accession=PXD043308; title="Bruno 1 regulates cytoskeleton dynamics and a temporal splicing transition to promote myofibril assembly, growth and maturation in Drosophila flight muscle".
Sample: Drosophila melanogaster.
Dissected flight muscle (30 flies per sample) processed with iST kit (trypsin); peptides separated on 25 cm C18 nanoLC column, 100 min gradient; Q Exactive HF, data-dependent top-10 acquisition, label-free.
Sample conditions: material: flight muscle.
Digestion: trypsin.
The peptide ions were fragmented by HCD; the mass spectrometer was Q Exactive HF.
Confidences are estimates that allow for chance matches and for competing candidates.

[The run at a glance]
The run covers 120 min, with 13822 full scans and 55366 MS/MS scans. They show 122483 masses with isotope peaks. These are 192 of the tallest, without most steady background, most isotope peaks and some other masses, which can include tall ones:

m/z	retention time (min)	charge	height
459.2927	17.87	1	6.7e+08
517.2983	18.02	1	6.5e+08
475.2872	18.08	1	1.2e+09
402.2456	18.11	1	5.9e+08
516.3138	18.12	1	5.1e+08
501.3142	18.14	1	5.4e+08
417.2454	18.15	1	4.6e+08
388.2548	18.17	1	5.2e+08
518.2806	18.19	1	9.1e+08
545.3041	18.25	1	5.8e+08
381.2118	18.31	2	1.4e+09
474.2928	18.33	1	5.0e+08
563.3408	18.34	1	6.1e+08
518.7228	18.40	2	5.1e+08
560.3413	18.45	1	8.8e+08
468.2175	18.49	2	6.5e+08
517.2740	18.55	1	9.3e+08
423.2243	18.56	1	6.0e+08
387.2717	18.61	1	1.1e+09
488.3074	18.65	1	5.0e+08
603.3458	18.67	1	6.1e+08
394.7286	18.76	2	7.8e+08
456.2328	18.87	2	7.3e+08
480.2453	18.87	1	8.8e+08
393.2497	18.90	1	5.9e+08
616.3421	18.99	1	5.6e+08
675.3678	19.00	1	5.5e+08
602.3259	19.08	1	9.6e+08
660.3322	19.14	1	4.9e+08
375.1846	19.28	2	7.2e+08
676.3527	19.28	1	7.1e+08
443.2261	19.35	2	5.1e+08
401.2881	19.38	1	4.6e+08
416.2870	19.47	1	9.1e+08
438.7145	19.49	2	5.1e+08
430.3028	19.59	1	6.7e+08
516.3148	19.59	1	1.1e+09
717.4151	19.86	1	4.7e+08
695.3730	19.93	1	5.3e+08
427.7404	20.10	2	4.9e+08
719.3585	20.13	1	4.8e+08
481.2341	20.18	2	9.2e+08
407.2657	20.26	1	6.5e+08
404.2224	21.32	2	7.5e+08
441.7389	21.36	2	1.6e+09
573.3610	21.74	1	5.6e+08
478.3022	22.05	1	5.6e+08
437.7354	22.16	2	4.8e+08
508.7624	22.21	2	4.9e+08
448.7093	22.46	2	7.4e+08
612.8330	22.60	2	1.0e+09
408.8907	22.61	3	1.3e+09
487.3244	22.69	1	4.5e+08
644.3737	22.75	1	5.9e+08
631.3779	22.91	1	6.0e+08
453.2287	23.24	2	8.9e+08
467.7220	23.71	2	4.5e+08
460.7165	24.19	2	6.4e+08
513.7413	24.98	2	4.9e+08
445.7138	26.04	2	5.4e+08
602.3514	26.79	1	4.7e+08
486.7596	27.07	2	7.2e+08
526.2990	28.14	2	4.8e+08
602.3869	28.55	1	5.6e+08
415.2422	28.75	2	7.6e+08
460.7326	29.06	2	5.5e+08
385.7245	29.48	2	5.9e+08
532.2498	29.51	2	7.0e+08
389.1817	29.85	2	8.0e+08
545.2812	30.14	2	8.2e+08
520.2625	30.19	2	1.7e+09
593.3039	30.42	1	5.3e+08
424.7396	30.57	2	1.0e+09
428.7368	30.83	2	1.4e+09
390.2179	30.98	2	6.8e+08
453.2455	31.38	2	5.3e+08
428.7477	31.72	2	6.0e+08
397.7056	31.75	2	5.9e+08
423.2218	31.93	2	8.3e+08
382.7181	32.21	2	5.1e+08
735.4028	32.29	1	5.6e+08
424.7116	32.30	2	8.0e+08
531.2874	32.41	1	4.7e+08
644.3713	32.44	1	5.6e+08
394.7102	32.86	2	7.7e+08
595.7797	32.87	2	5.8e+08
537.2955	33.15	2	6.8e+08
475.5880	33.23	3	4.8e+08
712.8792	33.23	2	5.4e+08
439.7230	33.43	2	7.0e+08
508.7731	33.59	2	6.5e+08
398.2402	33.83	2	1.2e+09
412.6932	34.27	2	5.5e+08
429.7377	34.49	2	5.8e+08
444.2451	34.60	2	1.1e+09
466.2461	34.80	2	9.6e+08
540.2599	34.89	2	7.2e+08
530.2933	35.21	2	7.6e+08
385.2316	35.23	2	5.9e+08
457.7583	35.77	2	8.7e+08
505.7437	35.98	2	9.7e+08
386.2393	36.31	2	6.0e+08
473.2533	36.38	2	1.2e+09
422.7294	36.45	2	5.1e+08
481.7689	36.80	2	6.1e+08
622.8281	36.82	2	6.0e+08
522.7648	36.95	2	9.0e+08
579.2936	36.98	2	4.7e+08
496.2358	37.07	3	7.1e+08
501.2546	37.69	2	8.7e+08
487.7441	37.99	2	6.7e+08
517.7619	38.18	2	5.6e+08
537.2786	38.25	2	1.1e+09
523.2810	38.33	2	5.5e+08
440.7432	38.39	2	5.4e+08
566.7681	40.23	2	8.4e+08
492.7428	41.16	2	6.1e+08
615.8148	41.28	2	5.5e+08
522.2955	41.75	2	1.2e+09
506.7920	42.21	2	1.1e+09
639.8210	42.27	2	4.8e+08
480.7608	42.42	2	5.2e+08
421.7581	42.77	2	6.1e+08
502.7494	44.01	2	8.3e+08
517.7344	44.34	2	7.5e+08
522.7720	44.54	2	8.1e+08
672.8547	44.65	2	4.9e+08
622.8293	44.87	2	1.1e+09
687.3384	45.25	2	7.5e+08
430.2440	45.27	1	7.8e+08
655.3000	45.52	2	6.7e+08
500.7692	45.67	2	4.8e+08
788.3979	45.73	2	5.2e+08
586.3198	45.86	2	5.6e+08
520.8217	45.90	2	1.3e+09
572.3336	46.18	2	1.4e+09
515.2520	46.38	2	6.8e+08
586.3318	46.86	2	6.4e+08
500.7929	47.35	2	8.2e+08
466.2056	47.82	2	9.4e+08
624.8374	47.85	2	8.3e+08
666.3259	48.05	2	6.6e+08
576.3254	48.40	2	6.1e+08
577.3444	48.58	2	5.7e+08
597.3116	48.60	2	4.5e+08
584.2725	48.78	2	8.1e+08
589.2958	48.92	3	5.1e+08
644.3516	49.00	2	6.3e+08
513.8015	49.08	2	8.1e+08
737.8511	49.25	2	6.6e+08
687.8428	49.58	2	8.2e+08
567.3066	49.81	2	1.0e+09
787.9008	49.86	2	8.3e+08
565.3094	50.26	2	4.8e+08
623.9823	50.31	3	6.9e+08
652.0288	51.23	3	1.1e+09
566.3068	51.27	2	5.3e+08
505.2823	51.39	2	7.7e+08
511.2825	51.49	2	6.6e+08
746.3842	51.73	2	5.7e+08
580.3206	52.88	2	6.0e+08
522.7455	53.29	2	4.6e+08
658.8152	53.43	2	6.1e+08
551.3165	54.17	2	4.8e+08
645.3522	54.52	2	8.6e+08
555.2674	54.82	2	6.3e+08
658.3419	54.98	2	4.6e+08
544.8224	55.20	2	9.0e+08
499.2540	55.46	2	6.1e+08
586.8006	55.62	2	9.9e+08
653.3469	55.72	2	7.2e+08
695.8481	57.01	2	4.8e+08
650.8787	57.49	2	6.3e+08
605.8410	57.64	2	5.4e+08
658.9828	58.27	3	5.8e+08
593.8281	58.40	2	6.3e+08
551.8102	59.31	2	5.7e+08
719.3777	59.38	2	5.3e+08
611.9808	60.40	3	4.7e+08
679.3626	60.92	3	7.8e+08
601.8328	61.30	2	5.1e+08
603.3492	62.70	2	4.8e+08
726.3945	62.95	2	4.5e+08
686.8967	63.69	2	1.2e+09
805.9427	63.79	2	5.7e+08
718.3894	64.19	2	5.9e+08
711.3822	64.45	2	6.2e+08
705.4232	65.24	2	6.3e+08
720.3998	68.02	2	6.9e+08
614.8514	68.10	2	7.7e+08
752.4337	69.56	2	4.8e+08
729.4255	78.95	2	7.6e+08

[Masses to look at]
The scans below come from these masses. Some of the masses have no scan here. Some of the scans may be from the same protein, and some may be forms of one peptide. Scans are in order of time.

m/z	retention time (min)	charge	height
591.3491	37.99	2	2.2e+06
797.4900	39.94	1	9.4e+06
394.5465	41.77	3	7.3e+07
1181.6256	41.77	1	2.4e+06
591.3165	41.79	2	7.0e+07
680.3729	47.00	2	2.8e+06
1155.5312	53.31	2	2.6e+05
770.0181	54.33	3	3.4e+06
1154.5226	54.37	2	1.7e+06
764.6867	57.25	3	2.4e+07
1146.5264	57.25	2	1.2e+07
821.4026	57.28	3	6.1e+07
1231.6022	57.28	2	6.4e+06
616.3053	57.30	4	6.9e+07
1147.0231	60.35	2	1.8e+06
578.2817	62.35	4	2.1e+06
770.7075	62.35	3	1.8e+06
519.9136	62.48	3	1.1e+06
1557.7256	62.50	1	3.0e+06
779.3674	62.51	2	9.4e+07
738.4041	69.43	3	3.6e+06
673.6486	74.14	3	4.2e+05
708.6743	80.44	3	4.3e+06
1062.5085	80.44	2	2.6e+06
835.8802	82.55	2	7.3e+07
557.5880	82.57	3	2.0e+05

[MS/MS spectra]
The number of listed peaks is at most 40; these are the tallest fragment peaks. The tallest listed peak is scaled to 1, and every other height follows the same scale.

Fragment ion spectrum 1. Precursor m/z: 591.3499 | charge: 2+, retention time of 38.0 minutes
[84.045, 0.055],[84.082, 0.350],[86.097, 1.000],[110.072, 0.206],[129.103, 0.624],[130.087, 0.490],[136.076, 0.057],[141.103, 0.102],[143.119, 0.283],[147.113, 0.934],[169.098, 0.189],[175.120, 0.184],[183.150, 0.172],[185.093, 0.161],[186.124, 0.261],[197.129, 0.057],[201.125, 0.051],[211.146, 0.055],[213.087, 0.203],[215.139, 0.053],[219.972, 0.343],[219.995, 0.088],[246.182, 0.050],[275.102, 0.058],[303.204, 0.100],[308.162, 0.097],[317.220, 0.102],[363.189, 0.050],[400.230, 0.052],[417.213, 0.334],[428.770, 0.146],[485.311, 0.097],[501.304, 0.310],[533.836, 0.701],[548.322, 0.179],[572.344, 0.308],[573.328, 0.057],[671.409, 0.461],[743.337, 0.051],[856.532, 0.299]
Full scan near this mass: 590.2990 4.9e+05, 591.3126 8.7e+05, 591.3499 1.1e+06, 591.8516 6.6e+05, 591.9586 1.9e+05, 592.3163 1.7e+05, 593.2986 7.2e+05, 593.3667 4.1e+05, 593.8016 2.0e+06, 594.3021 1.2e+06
Top hit: DPLK[Carbamidomethyl]VAPTGVK
Estimated probability: 90%
Source protein: 2-oxoglutarate dehydrogenase, mitochondrial (Ogdh1, A8JNU6)
Assignments:
ion	m/z
y1	147.113
y2	246.182
y3	303.204
y5	501.304
y6	572.344
y7	671.409
y8	856.532
y8++	428.770
y9++	485.311
y10++	533.836
b2	213.087
y1-H2O	129.103
y1-NH3	130.087
b3-H2O	308.162
a2	185.093
int. AP-CO	141.103
int. AP	169.098
int. PL-CO	183.150
int. PL	211.146
imm(K-NH3)	84.082
imm(L/I)	86.097

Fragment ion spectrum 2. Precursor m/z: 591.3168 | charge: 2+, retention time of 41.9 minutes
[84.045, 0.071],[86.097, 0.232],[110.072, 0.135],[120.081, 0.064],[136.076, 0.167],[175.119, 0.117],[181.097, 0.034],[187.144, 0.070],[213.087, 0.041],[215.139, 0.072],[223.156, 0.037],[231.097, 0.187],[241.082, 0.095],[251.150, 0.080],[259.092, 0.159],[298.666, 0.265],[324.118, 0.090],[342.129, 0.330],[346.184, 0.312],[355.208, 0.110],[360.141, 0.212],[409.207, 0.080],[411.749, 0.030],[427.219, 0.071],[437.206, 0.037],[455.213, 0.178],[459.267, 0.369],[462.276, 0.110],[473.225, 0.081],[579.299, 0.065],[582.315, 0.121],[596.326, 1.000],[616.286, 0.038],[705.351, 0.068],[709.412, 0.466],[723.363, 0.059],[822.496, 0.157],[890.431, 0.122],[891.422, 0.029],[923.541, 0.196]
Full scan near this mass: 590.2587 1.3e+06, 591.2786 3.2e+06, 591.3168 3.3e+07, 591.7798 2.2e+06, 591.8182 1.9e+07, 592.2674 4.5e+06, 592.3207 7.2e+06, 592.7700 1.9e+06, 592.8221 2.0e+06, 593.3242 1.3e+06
Top hit: EETLIHIGNR
Estimated probability: 99%
Source protein: 2-oxoglutarate dehydrogenase, mitochondrial (Ogdh1, A8JNU6)
Assignments:
ion	m/z
y1	175.119
y3	346.184
y4	459.267
y5	596.326
y5++	298.666
y6	709.412
y6++	355.208
y7	822.496
y7++	411.749
y8	923.541
y8++	462.276
b2	259.092
b3	360.141
b4	473.225
b6	723.363
y5-NH3	579.299
b2-H2O	241.082
b3-H2O	342.129
b4-H2O	455.213
b6-H2O	705.351
a2	231.097
precursor-H2O++	582.315
int. TL-CO	187.144
int. TL	215.139
int. IH-CO	223.156
int. IH	251.150
imm(E-H2O)	84.045
imm(L/I)	86.097
imm(H)	110.072

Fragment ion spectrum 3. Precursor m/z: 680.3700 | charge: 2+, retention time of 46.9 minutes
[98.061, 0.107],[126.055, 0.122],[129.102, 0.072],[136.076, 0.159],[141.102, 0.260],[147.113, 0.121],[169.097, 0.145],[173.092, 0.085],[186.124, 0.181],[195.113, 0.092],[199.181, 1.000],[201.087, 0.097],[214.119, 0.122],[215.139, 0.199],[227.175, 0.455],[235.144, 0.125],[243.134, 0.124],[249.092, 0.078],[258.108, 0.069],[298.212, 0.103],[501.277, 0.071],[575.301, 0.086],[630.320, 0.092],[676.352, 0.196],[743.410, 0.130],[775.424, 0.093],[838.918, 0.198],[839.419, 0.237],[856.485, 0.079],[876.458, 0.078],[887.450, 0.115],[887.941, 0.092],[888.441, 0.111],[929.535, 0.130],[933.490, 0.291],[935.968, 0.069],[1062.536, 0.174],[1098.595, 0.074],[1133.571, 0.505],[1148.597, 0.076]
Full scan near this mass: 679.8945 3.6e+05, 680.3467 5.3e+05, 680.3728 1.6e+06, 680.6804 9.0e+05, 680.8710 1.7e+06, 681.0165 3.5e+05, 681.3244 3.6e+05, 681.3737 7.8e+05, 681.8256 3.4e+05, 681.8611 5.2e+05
Top hit: LIAEGTVTAEEVK
Estimated probability: 99%
Source protein: 2-oxoglutarate dehydrogenase, mitochondrial (Ogdh1, A8JNU6)
Assignments:
ion	m/z
y1	147.113
y5	575.301
y6	676.352
y7	775.424
y8	876.458
y9	933.490
y10	1062.536
y11	1133.571
b2	227.175
b3	298.212
b9	856.485
y1-H2O	129.102
a2	199.181
int. TA	173.092
int. AE	201.087
int. AEG	258.108

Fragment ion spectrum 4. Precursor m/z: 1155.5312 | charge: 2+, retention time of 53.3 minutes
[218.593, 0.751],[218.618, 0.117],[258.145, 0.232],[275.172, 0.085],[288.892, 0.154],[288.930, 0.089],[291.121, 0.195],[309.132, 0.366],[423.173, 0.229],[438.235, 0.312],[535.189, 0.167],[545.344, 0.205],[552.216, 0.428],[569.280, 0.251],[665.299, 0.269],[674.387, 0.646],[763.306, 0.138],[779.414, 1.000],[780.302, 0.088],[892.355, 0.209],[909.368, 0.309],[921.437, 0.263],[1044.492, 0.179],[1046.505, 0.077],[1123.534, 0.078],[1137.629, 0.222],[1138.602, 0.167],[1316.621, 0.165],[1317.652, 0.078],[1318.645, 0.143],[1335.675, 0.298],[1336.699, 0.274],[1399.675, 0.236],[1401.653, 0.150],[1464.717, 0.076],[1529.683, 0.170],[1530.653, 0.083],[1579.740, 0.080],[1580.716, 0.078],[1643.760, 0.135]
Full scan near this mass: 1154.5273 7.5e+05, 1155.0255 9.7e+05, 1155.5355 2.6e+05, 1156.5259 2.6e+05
Top hit: NGHNEIDEPM[Oxidation]FTQPLMYQK selected as M+2
Estimated probability: 99%
Source protein: 2-oxoglutarate dehydrogenase, mitochondrial (Ogdh1, A8JNU6)
Assignments:
ion	m/z
y2	275.172
y3	438.235
y4	569.280
y6	779.414
y11	1399.675
y13	1643.760
b3	309.132
b4	423.173
b5	552.216
b6	665.299
b8	909.368
y2-NH3	258.145
y11-CH4SO	1335.675
y12-CH4SO	1464.717
y13-CH4SO	1579.740
b3-H2O	291.121
b5-NH3	535.189
b7-NH3	763.306
b8-NH3	892.355

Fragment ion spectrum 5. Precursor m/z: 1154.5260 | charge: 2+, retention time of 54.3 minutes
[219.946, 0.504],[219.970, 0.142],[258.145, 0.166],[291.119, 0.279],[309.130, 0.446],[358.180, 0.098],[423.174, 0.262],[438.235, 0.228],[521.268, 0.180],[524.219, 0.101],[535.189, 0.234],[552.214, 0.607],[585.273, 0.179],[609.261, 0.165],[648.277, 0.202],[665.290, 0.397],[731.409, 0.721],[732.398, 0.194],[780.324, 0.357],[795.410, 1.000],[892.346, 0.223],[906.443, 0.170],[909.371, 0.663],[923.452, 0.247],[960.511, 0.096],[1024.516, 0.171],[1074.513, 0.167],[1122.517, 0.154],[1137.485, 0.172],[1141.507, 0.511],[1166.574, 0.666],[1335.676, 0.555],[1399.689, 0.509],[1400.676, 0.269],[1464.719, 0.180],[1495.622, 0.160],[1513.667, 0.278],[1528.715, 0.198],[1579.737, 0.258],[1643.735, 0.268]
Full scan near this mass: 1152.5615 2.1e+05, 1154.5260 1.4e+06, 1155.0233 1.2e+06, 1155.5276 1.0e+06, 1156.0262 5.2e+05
Top hit: NGHNEIDEPMFTQPLM[Oxidation]YQK
Estimated probability: 99%
Source protein: 2-oxoglutarate dehydrogenase, mitochondrial (Ogdh1, A8JNU6)
Assignments:
ion	m/z
y3	438.235
y4	585.273
y6	795.410
y7	923.452
y8	1024.516
y11	1399.689
y12	1528.715
y13	1643.735
b3	309.130
b4	423.174
b5	552.214
b6	665.290
b7	780.324
b8	909.371
b10	1137.485
b13	1513.667
y2-NH3	258.145
y4-CH4SO	521.268
y6-CH4SO	731.409
y7-NH3	906.443
y8-CH4SO	960.511
y11-CH4SO	1335.676
y12-CH4SO	1464.719
y13-CH4SO	1579.737
b3-H2O	291.119
b5-NH3	535.189
b6-NH3	648.277
b8-NH3	892.346
b13-H2O	1495.622
a5	524.219
precursor-CH4SO++	1122.517
int. PLM[Oxidation]	358.180

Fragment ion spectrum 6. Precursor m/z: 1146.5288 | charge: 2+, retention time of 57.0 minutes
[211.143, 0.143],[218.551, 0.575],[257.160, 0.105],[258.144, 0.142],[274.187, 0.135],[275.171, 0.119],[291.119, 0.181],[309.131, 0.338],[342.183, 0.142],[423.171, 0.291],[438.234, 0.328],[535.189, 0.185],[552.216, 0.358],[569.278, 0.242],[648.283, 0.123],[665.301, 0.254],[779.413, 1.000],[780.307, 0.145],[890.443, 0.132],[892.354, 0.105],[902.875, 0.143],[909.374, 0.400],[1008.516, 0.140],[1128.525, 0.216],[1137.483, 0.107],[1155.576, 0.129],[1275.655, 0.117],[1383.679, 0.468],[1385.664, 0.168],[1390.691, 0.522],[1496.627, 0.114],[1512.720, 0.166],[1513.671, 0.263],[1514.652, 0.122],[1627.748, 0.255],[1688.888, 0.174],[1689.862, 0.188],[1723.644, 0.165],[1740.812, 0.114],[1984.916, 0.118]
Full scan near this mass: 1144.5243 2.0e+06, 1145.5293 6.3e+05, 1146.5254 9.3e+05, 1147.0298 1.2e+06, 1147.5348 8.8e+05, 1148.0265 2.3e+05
Compared with scan 5, this peptide measures about 15.99 Da lighter. Recurring here: that scan's b3, b4, b5, b6, b8 and y3. Shifted by that mass: that scan's y4 to 569.278, y6 to 779.413, y8 to 1008.516, y11 to 1383.679, y12 to 1512.720.
Top hit: NGHNEIDEPMFTQPLMYQK
Estimated probability: 99%
Source protein: 2-oxoglutarate dehydrogenase, mitochondrial (Ogdh1, A8JNU6)
Assignments:
ion	m/z
y2	275.171
y3	438.234
y4	569.278
y6	779.413
y8	1008.516
y9	1155.576
y11	1383.679
y12	1512.720
y13	1627.748
y14	1740.812
b3	309.131
b4	423.171
b5	552.216
b6	665.301
b8	909.374
y2-H2O	257.160
y2-NH3	258.144
y7-NH3	890.443
b3-H2O	291.119
b5-NH3	535.189
b8-NH3	892.354
b13-NH3	1496.627
int. PL	211.143
int. PLM	342.183

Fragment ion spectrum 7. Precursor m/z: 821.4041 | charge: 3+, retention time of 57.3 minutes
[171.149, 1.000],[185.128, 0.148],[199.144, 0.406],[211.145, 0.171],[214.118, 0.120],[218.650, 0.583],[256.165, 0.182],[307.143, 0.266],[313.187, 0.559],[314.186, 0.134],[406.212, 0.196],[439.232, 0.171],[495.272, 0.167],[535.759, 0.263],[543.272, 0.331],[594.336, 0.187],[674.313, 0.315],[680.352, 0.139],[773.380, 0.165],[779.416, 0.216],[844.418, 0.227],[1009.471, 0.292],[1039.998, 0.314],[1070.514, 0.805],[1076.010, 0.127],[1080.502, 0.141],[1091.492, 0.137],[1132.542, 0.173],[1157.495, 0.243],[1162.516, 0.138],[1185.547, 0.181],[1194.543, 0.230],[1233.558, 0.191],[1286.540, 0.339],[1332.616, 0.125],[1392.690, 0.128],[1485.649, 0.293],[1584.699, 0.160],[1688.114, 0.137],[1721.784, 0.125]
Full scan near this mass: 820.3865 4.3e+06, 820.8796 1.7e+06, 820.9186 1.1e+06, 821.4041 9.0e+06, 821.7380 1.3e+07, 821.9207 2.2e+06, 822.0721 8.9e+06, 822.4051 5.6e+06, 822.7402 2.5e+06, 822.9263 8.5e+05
Top hit: VVNAPIFHVNADDPEAVMHVC[Carbamidomethyl]K
Estimated probability: 99%
Source protein: 2-oxoglutarate dehydrogenase, mitochondrial (Ogdh1, A8JNU6)
Assignments:
ion	m/z
y2	307.143
y3	406.212
y4	543.272
y5	674.313
y6	773.380
y7	844.418
y9	1070.514
y9++	535.759
y10	1185.547
y13	1485.649
y15	1721.784
y18++	1039.998
y20++	1132.542
b2	199.144
b3	313.187
b13	1392.690
a2	171.149
int. PI	211.145
int. VN	214.118
int. PIFH	495.272
int. PIFHV	594.336

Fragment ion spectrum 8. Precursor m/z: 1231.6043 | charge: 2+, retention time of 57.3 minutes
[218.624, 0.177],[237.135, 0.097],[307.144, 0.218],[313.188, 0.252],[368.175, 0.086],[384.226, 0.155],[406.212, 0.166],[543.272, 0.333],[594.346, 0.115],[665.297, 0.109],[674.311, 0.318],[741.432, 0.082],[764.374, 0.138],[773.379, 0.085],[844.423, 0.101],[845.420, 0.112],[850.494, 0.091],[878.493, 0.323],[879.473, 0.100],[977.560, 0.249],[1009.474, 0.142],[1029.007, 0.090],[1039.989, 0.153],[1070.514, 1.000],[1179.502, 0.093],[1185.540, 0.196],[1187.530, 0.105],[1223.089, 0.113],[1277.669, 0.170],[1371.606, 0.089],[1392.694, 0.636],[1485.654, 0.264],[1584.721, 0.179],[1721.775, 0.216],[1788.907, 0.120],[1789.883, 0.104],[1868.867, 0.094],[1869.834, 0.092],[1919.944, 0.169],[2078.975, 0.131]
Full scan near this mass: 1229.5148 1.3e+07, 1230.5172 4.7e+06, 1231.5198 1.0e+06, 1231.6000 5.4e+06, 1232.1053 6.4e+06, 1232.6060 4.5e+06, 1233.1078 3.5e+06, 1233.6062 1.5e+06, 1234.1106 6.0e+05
The same neutral mass as scan 7, in a different charge state and at about the same time. Recurring here: scan 7's y5, y6, y7, y9, y10, y13, y15 and y18++.
Top hit: VVNAPIFHVNADDPEAVMHVC[Carbamidomethyl]K
Estimated probability: 99%
Source protein: 2-oxoglutarate dehydrogenase, mitochondrial (Ogdh1, A8JNU6)
Assignments:
ion	m/z
y2	307.144
y3	406.212
y4	543.272
y5	674.311
y6	773.379
y7	844.423
y9	1070.514
y10	1185.540
y12	1371.606
y13	1485.654
y14	1584.721
y15	1721.775
y16	1868.867
y18	2078.975
y18++	1039.989
b3	313.188
b4	384.226
b7	741.432
b8	878.493
b9	977.560
b12	1277.669
b13	1392.694
b16++	845.420
b17	1788.907
b18	1919.944
b19++	1029.007
a8	850.494
precursor-NH3++	1223.089
int. HV	237.135
int. VMH	368.175

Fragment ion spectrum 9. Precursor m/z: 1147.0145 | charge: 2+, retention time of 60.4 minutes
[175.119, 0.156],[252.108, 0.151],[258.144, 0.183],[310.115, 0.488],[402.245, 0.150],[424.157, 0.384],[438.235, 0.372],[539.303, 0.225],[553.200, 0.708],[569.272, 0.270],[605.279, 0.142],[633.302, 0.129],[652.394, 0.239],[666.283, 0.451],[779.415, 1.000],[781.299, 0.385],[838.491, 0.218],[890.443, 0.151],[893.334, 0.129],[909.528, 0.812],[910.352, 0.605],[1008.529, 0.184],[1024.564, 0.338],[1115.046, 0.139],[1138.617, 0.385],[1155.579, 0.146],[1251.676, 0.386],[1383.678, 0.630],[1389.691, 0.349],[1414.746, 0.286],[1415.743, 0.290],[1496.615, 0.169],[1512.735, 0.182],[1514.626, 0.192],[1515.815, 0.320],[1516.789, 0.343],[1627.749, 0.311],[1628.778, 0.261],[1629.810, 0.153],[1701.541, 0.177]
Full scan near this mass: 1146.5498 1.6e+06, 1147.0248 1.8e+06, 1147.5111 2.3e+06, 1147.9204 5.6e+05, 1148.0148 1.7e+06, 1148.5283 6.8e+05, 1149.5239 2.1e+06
Relative to scan 6, the neutral mass is about 0.97 Da heavier. The peaks in common include that scan's y3, y4, y6, y8, y9, y11, y12 and y13. Moved by the same mass: that scan's b5 to 553.200, b6 to 666.283, b8 to 910.352.
Top hit: N[Deamidated]GHNEIDEPMFTQPLMYQK
Estimated probability: 95%
Source protein: 2-oxoglutarate dehydrogenase, mitochondrial (Ogdh1, A8JNU6)
Assignments:
ion	m/z
y3	438.235
y4	569.272
y6	779.415
y8	1008.529
y9	1155.579
y11	1383.678
y12	1512.735
y13	1627.749
b3	310.115
b4	424.157
b5	553.200
b6	666.283
b8	910.352
b13	1514.626
y2-NH3	258.144
y7-NH3	890.443
b8-NH3	893.334
b13-H2O	1496.615
int. HN	252.108
int. PMFTQ	605.279
int. PLMYQ	633.302

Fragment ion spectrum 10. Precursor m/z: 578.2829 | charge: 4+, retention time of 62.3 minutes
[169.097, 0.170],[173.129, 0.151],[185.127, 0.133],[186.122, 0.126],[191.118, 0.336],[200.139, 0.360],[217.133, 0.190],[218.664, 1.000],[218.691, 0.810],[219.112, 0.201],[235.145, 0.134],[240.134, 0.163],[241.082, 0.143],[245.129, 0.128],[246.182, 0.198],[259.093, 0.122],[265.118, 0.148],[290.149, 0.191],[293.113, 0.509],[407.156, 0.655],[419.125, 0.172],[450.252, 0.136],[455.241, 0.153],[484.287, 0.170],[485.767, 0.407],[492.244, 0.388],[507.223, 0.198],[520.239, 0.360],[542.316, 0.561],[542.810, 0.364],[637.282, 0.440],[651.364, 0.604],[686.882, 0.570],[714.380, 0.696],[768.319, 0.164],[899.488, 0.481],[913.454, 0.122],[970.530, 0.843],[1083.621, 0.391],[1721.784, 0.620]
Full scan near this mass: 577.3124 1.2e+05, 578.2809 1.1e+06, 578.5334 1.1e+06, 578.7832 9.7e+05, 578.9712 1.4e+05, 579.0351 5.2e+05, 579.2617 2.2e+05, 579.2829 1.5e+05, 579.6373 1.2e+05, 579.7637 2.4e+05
Top hit: YENIC[Carbamidomethyl]EEAFALAK[Carbamidomethyl]TETHVK
Estimated probability: 90%
Source protein: 2-oxoglutarate dehydrogenase, mitochondrial (Ogdh1, A8JNU6)
Assignments:
ion	m/z
y2	246.182
y4	484.287
y6	714.380
y7	899.488
y7++	450.252
y8	970.530
y8++	485.767
y9	1083.621
y9++	542.316
y11++	651.364
y12++	686.882
b2	293.113
b3	407.156
b4	520.239
a2	265.118
a4	492.244
int. AL	185.127
int. AF-CO	191.118
int. AF	219.112
int. EE-H2O	241.082
int. EE	259.093
int. AFA	290.149
int. C[Carbamidomethyl]EE	419.125

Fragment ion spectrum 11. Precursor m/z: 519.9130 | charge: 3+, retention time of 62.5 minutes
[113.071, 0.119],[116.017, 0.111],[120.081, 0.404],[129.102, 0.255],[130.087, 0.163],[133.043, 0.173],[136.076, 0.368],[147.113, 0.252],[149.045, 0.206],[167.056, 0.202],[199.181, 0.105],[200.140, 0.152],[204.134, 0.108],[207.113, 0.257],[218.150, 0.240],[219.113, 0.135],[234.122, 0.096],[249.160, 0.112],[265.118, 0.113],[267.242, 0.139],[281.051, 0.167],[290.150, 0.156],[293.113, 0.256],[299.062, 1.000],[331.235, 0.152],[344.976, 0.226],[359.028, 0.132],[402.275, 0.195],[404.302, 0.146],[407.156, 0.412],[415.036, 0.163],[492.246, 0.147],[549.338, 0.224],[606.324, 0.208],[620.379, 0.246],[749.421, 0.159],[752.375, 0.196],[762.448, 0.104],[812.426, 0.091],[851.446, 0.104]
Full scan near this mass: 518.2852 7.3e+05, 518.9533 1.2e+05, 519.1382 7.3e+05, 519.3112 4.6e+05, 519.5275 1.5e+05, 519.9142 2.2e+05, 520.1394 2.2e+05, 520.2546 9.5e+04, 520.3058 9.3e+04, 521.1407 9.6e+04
Compared with scan 10, the neutral mass is about 752.39 Da lighter. Recurring here: that scan's b2 and b3. Moved by the same mass: scan 10's y8 to 218.150 (y2 here), y9 to 331.235 (y3 here).
Top hit: YENIC[Carbamidomethyl]EEAFALAK
Estimated probability: 99%
Source protein: 2-oxoglutarate dehydrogenase, mitochondrial (Ogdh1, A8JNU6)
Assignments:
ion	m/z
y1	147.113
y2	218.150
y3	331.235
y4	402.275
y5	549.338
y6	620.379
y7	749.421
b2	293.113
b3	407.156
y1-H2O	129.102
y1-NH3	130.087
y2-H2O	200.140
a2	265.118
int. AFA	290.150
imm(F)	120.081
imm(C(cam))	133.043
imm(Y)	136.076

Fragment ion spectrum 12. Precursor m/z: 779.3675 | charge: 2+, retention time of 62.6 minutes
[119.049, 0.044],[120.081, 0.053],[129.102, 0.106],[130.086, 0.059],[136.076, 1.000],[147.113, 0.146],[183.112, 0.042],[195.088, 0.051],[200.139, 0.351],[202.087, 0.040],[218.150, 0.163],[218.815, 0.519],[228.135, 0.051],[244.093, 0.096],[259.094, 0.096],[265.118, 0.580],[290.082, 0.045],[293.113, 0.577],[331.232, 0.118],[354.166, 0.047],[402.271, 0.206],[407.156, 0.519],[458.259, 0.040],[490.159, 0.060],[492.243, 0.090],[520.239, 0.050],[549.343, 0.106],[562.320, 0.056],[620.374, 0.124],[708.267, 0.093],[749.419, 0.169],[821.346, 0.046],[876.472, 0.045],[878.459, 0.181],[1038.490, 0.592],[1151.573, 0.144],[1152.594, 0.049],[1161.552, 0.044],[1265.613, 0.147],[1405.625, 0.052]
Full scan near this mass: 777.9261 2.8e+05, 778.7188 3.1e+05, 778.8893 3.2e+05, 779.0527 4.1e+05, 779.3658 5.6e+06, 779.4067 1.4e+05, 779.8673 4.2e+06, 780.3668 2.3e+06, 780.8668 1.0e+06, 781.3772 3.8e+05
The same neutral mass as scan 11, at another charge and at about the same time. The peaks in common include that scan's b3, y1, y2, y3, y4, y5, y6 and y7.
Top hit: YENIC[Carbamidomethyl]EEAFALAK
Estimated probability: 99%
Source protein: 2-oxoglutarate dehydrogenase, mitochondrial (Ogdh1, A8JNU6)
Assignments:
ion	m/z
y1	147.113
y2	218.150
y3	331.232
y4	402.271
y5	549.343
y6	620.374
y7	749.419
y8	878.459
y9	1038.490
y10	1151.573
y11	1265.613
b2	293.113
b3	407.156
b4	520.239
y1-H2O	129.102
y1-NH3	130.086
y2-H2O	200.139
a2	265.118
a4	492.243
int. NI	228.135
int. EN	244.093
int. EE	259.094
int. C[Carbamidomethyl]E	290.082
int. C[Carbamidomethyl]EEA	490.159
imm(F)	120.081
imm(Y)	136.076

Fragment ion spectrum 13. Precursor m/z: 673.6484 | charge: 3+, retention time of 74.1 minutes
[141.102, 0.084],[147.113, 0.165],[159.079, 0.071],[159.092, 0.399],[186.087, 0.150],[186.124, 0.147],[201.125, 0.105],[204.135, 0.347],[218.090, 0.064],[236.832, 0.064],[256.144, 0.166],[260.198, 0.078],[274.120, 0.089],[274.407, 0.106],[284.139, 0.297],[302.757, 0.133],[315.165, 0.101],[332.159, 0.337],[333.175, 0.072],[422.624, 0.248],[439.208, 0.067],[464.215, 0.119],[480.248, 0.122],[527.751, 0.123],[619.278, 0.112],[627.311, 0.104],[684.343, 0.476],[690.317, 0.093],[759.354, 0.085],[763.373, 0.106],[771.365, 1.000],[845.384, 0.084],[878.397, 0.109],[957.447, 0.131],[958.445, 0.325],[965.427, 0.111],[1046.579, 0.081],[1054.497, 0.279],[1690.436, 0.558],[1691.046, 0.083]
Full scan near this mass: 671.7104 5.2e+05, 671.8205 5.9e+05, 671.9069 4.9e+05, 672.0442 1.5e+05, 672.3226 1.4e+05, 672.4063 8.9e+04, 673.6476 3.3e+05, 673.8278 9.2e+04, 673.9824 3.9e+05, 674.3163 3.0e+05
Top hit: YK[Carbamidomethyl]DWLDSPWSGFFEGK
Estimated probability: 50%
Could also be: [Carbamidomethyl]-YKDWLDSPWSGFFEGK (prob. 20%)
The doubt is over which residue is modified.
Source protein: 2-oxoglutarate dehydrogenase, mitochondrial (Ogdh1, A8JNU6), if the peptide is right
Assignments for the leading candidate:
ion	m/z
y1	147.113
y2	204.135
y3	333.175
y4	480.248
y5	627.311
y6	684.343
y7	771.365
y8	957.447
y9	1054.497
y9++	527.751
b3	464.215
b5	763.373
b6	878.397
b7	965.427
y2-H2O	186.124
y3-H2O	315.165
b2-NH3	332.159
int. PW-CO	256.144
int. WS	274.120
int. PW	284.139
imm(W)	159.092

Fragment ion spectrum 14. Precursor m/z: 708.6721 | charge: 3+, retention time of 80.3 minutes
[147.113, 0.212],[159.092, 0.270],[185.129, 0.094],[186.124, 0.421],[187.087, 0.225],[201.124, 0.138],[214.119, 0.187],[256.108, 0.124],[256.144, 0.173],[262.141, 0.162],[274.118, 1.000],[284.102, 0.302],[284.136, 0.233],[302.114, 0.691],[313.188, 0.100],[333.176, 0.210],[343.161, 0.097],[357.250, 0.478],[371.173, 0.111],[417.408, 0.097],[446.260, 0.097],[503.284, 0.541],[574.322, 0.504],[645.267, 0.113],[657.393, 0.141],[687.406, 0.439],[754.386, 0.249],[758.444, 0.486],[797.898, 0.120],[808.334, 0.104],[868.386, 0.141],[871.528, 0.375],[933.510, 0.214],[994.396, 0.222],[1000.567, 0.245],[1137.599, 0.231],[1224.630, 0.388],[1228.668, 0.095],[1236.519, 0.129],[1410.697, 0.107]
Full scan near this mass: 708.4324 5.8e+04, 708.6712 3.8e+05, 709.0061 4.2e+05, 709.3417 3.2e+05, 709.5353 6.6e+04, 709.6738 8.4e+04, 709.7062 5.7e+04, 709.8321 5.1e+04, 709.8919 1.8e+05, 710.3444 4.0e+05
Top hit: DWLDSPWSGFFEGKDPLK
Estimated probability: 99%
Source protein: 2-oxoglutarate dehydrogenase, mitochondrial (Ogdh1, A8JNU6)
Assignments:
ion	m/z
y1	147.113
y3	357.250
y6	657.393
y8	933.510
y10	1137.599
y11	1224.630
y12	1410.697
y13++	754.386
y14++	797.898
b2	302.114
b2-H2O	284.102
a2	274.118
int. GK	186.124
int. SPW	371.173
imm(W)	159.092

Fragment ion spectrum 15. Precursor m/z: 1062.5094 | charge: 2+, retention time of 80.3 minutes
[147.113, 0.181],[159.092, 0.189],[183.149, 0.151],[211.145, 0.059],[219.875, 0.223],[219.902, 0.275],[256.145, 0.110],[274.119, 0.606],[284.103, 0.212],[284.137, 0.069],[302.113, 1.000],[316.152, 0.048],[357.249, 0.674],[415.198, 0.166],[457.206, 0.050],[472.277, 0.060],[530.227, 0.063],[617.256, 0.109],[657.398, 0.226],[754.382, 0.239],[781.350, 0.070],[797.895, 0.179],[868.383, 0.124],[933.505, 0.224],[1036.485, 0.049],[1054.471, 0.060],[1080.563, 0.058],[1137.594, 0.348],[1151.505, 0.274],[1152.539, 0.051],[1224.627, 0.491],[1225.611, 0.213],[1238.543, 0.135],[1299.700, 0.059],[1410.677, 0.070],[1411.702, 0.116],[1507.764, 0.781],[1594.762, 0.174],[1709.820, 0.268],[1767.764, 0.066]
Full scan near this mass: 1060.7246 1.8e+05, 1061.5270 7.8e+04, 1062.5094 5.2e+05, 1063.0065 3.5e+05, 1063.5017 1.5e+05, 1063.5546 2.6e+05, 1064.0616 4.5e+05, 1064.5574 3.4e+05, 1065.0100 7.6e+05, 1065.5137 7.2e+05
The same neutral mass as scan 14, in a different charge state and at about the same time. The peaks in common include scan 14's y1, y3, y6, y8, y10, y11, y13++ and y14++.
Top hit: DWLDSPWSGFFEGKDPLK
Estimated probability: 99%
Source protein: 2-oxoglutarate dehydrogenase, mitochondrial (Ogdh1, A8JNU6)
Assignments:
ion	m/z
y1	147.113
y3	357.249
y4	472.277
y6	657.398
y8	933.505
y9	1080.563
y10	1137.594
y11	1224.627
y13	1507.764
y13++	754.382
y14++	797.895
y15	1709.820
b2	302.113
b3	415.198
b4	530.227
b5	617.256
b15	1767.764
b2-H2O	284.103
a2	274.119
int. PL-CO	183.149
int. PL	211.145
int. PW-CO	256.145
int. PW	284.137
int. LDS	316.152
imm(W)	159.092

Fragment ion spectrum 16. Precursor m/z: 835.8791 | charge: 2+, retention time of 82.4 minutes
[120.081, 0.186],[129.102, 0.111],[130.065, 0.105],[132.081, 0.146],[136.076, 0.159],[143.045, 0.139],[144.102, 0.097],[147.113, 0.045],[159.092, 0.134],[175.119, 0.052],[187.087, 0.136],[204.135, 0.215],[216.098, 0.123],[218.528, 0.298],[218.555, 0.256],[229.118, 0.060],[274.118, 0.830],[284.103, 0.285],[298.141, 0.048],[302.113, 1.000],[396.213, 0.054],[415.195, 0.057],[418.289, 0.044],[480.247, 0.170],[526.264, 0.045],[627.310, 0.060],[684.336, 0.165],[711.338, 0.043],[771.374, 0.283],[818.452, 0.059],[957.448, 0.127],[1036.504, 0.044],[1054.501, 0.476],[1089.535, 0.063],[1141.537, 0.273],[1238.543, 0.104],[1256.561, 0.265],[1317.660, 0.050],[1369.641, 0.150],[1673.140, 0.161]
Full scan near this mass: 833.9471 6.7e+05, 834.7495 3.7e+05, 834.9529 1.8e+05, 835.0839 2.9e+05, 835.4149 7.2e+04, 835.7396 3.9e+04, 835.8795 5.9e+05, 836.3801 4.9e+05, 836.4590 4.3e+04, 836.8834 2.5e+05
Relative to scan 14, this peptide measures about 453.25 Da lighter. The peaks in common include scan 14's b2 and y1. Shifted by that mass: that scan's y10 to 684.336 (y6 here), y11 to 771.374 (y7 here), y12 to 957.448 (y8 here).
Top hit: DWLDSPWSGFFEGK
Estimated probability: 99%
Source protein: 2-oxoglutarate dehydrogenase, mitochondrial (Ogdh1, A8JNU6)
Assignments:
ion	m/z
y1	147.113
y2	204.135
y4	480.247
y5	627.310
y6	684.336
y7	771.374
y8	957.448
y9	1054.501
y10	1141.537
y11	1256.561
y12	1369.641
b2	302.113
b3	415.195
y1-H2O	129.102
y9-H2O	1036.504
y11-H2O	1238.543
b2-H2O	284.103
a2	274.118
int. LD	229.118
imm(F)	120.081
imm(W)	159.092

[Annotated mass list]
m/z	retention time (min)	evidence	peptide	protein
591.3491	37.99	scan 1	DPLK[Carbamidomethyl]VAPTGVK	Ogdh1
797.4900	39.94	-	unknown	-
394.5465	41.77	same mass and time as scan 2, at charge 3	EETLIHIGNR	Ogdh1
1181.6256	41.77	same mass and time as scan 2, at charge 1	EETLIHIGNR	Ogdh1
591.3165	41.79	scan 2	EETLIHIGNR	Ogdh1
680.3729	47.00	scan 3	LIAEGTVTAEEVK	Ogdh1
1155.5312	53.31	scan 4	NGHNEIDEPM[Oxidation]FTQPLMYQK selected as M+2	Ogdh1
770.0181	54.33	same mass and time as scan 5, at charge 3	NGHNEIDEPMFTQPLM[Oxidation]YQK	Ogdh1
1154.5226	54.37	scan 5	NGHNEIDEPMFTQPLM[Oxidation]YQK	Ogdh1
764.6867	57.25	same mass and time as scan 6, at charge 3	NGHNEIDEPMFTQPLMYQK	Ogdh1
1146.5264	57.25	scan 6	NGHNEIDEPMFTQPLMYQK	Ogdh1
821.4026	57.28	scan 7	VVNAPIFHVNADDPEAVMHVC[Carbamidomethyl]K	Ogdh1
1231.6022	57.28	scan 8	VVNAPIFHVNADDPEAVMHVC[Carbamidomethyl]K	Ogdh1
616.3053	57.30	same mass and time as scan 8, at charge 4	VVNAPIFHVNADDPEAVMHVC[Carbamidomethyl]K	Ogdh1
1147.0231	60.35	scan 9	N[Deamidated]GHNEIDEPMFTQPLMYQK	Ogdh1
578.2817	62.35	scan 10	YENIC[Carbamidomethyl]EEAFALAK[Carbamidomethyl]TETHVK	Ogdh1
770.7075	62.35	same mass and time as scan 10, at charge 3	YENIC[Carbamidomethyl]EEAFALAK[Carbamidomethyl]TETHVK	Ogdh1
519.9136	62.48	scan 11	YENIC[Carbamidomethyl]EEAFALAK	Ogdh1
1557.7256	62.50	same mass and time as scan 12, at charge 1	YENIC[Carbamidomethyl]EEAFALAK	Ogdh1
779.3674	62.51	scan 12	YENIC[Carbamidomethyl]EEAFALAK	Ogdh1
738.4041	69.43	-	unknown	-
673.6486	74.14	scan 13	YK[Carbamidomethyl]DWLDSPWSGFFEGK (uncertain)	Ogdh1, if the peptide is right
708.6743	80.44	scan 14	DWLDSPWSGFFEGKDPLK	Ogdh1
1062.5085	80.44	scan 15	DWLDSPWSGFFEGKDPLK	Ogdh1
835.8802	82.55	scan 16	DWLDSPWSGFFEGK	Ogdh1
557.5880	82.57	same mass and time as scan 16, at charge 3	DWLDSPWSGFFEGK	Ogdh1

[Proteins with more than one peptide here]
- Scans 1, 2, 3, 4, 5, 6, 7, 8, 9, 10, 11, 12, 14, 15 and 16: 9 peptides of 2-oxoglutarate dehydrogenase, mitochondrial (Ogdh1, A8JNU6). These scans cover residues 461-482, 505-523, 538-550, 556-574 and 577-611 of its 1105 residues. Scan 13 may belong here too.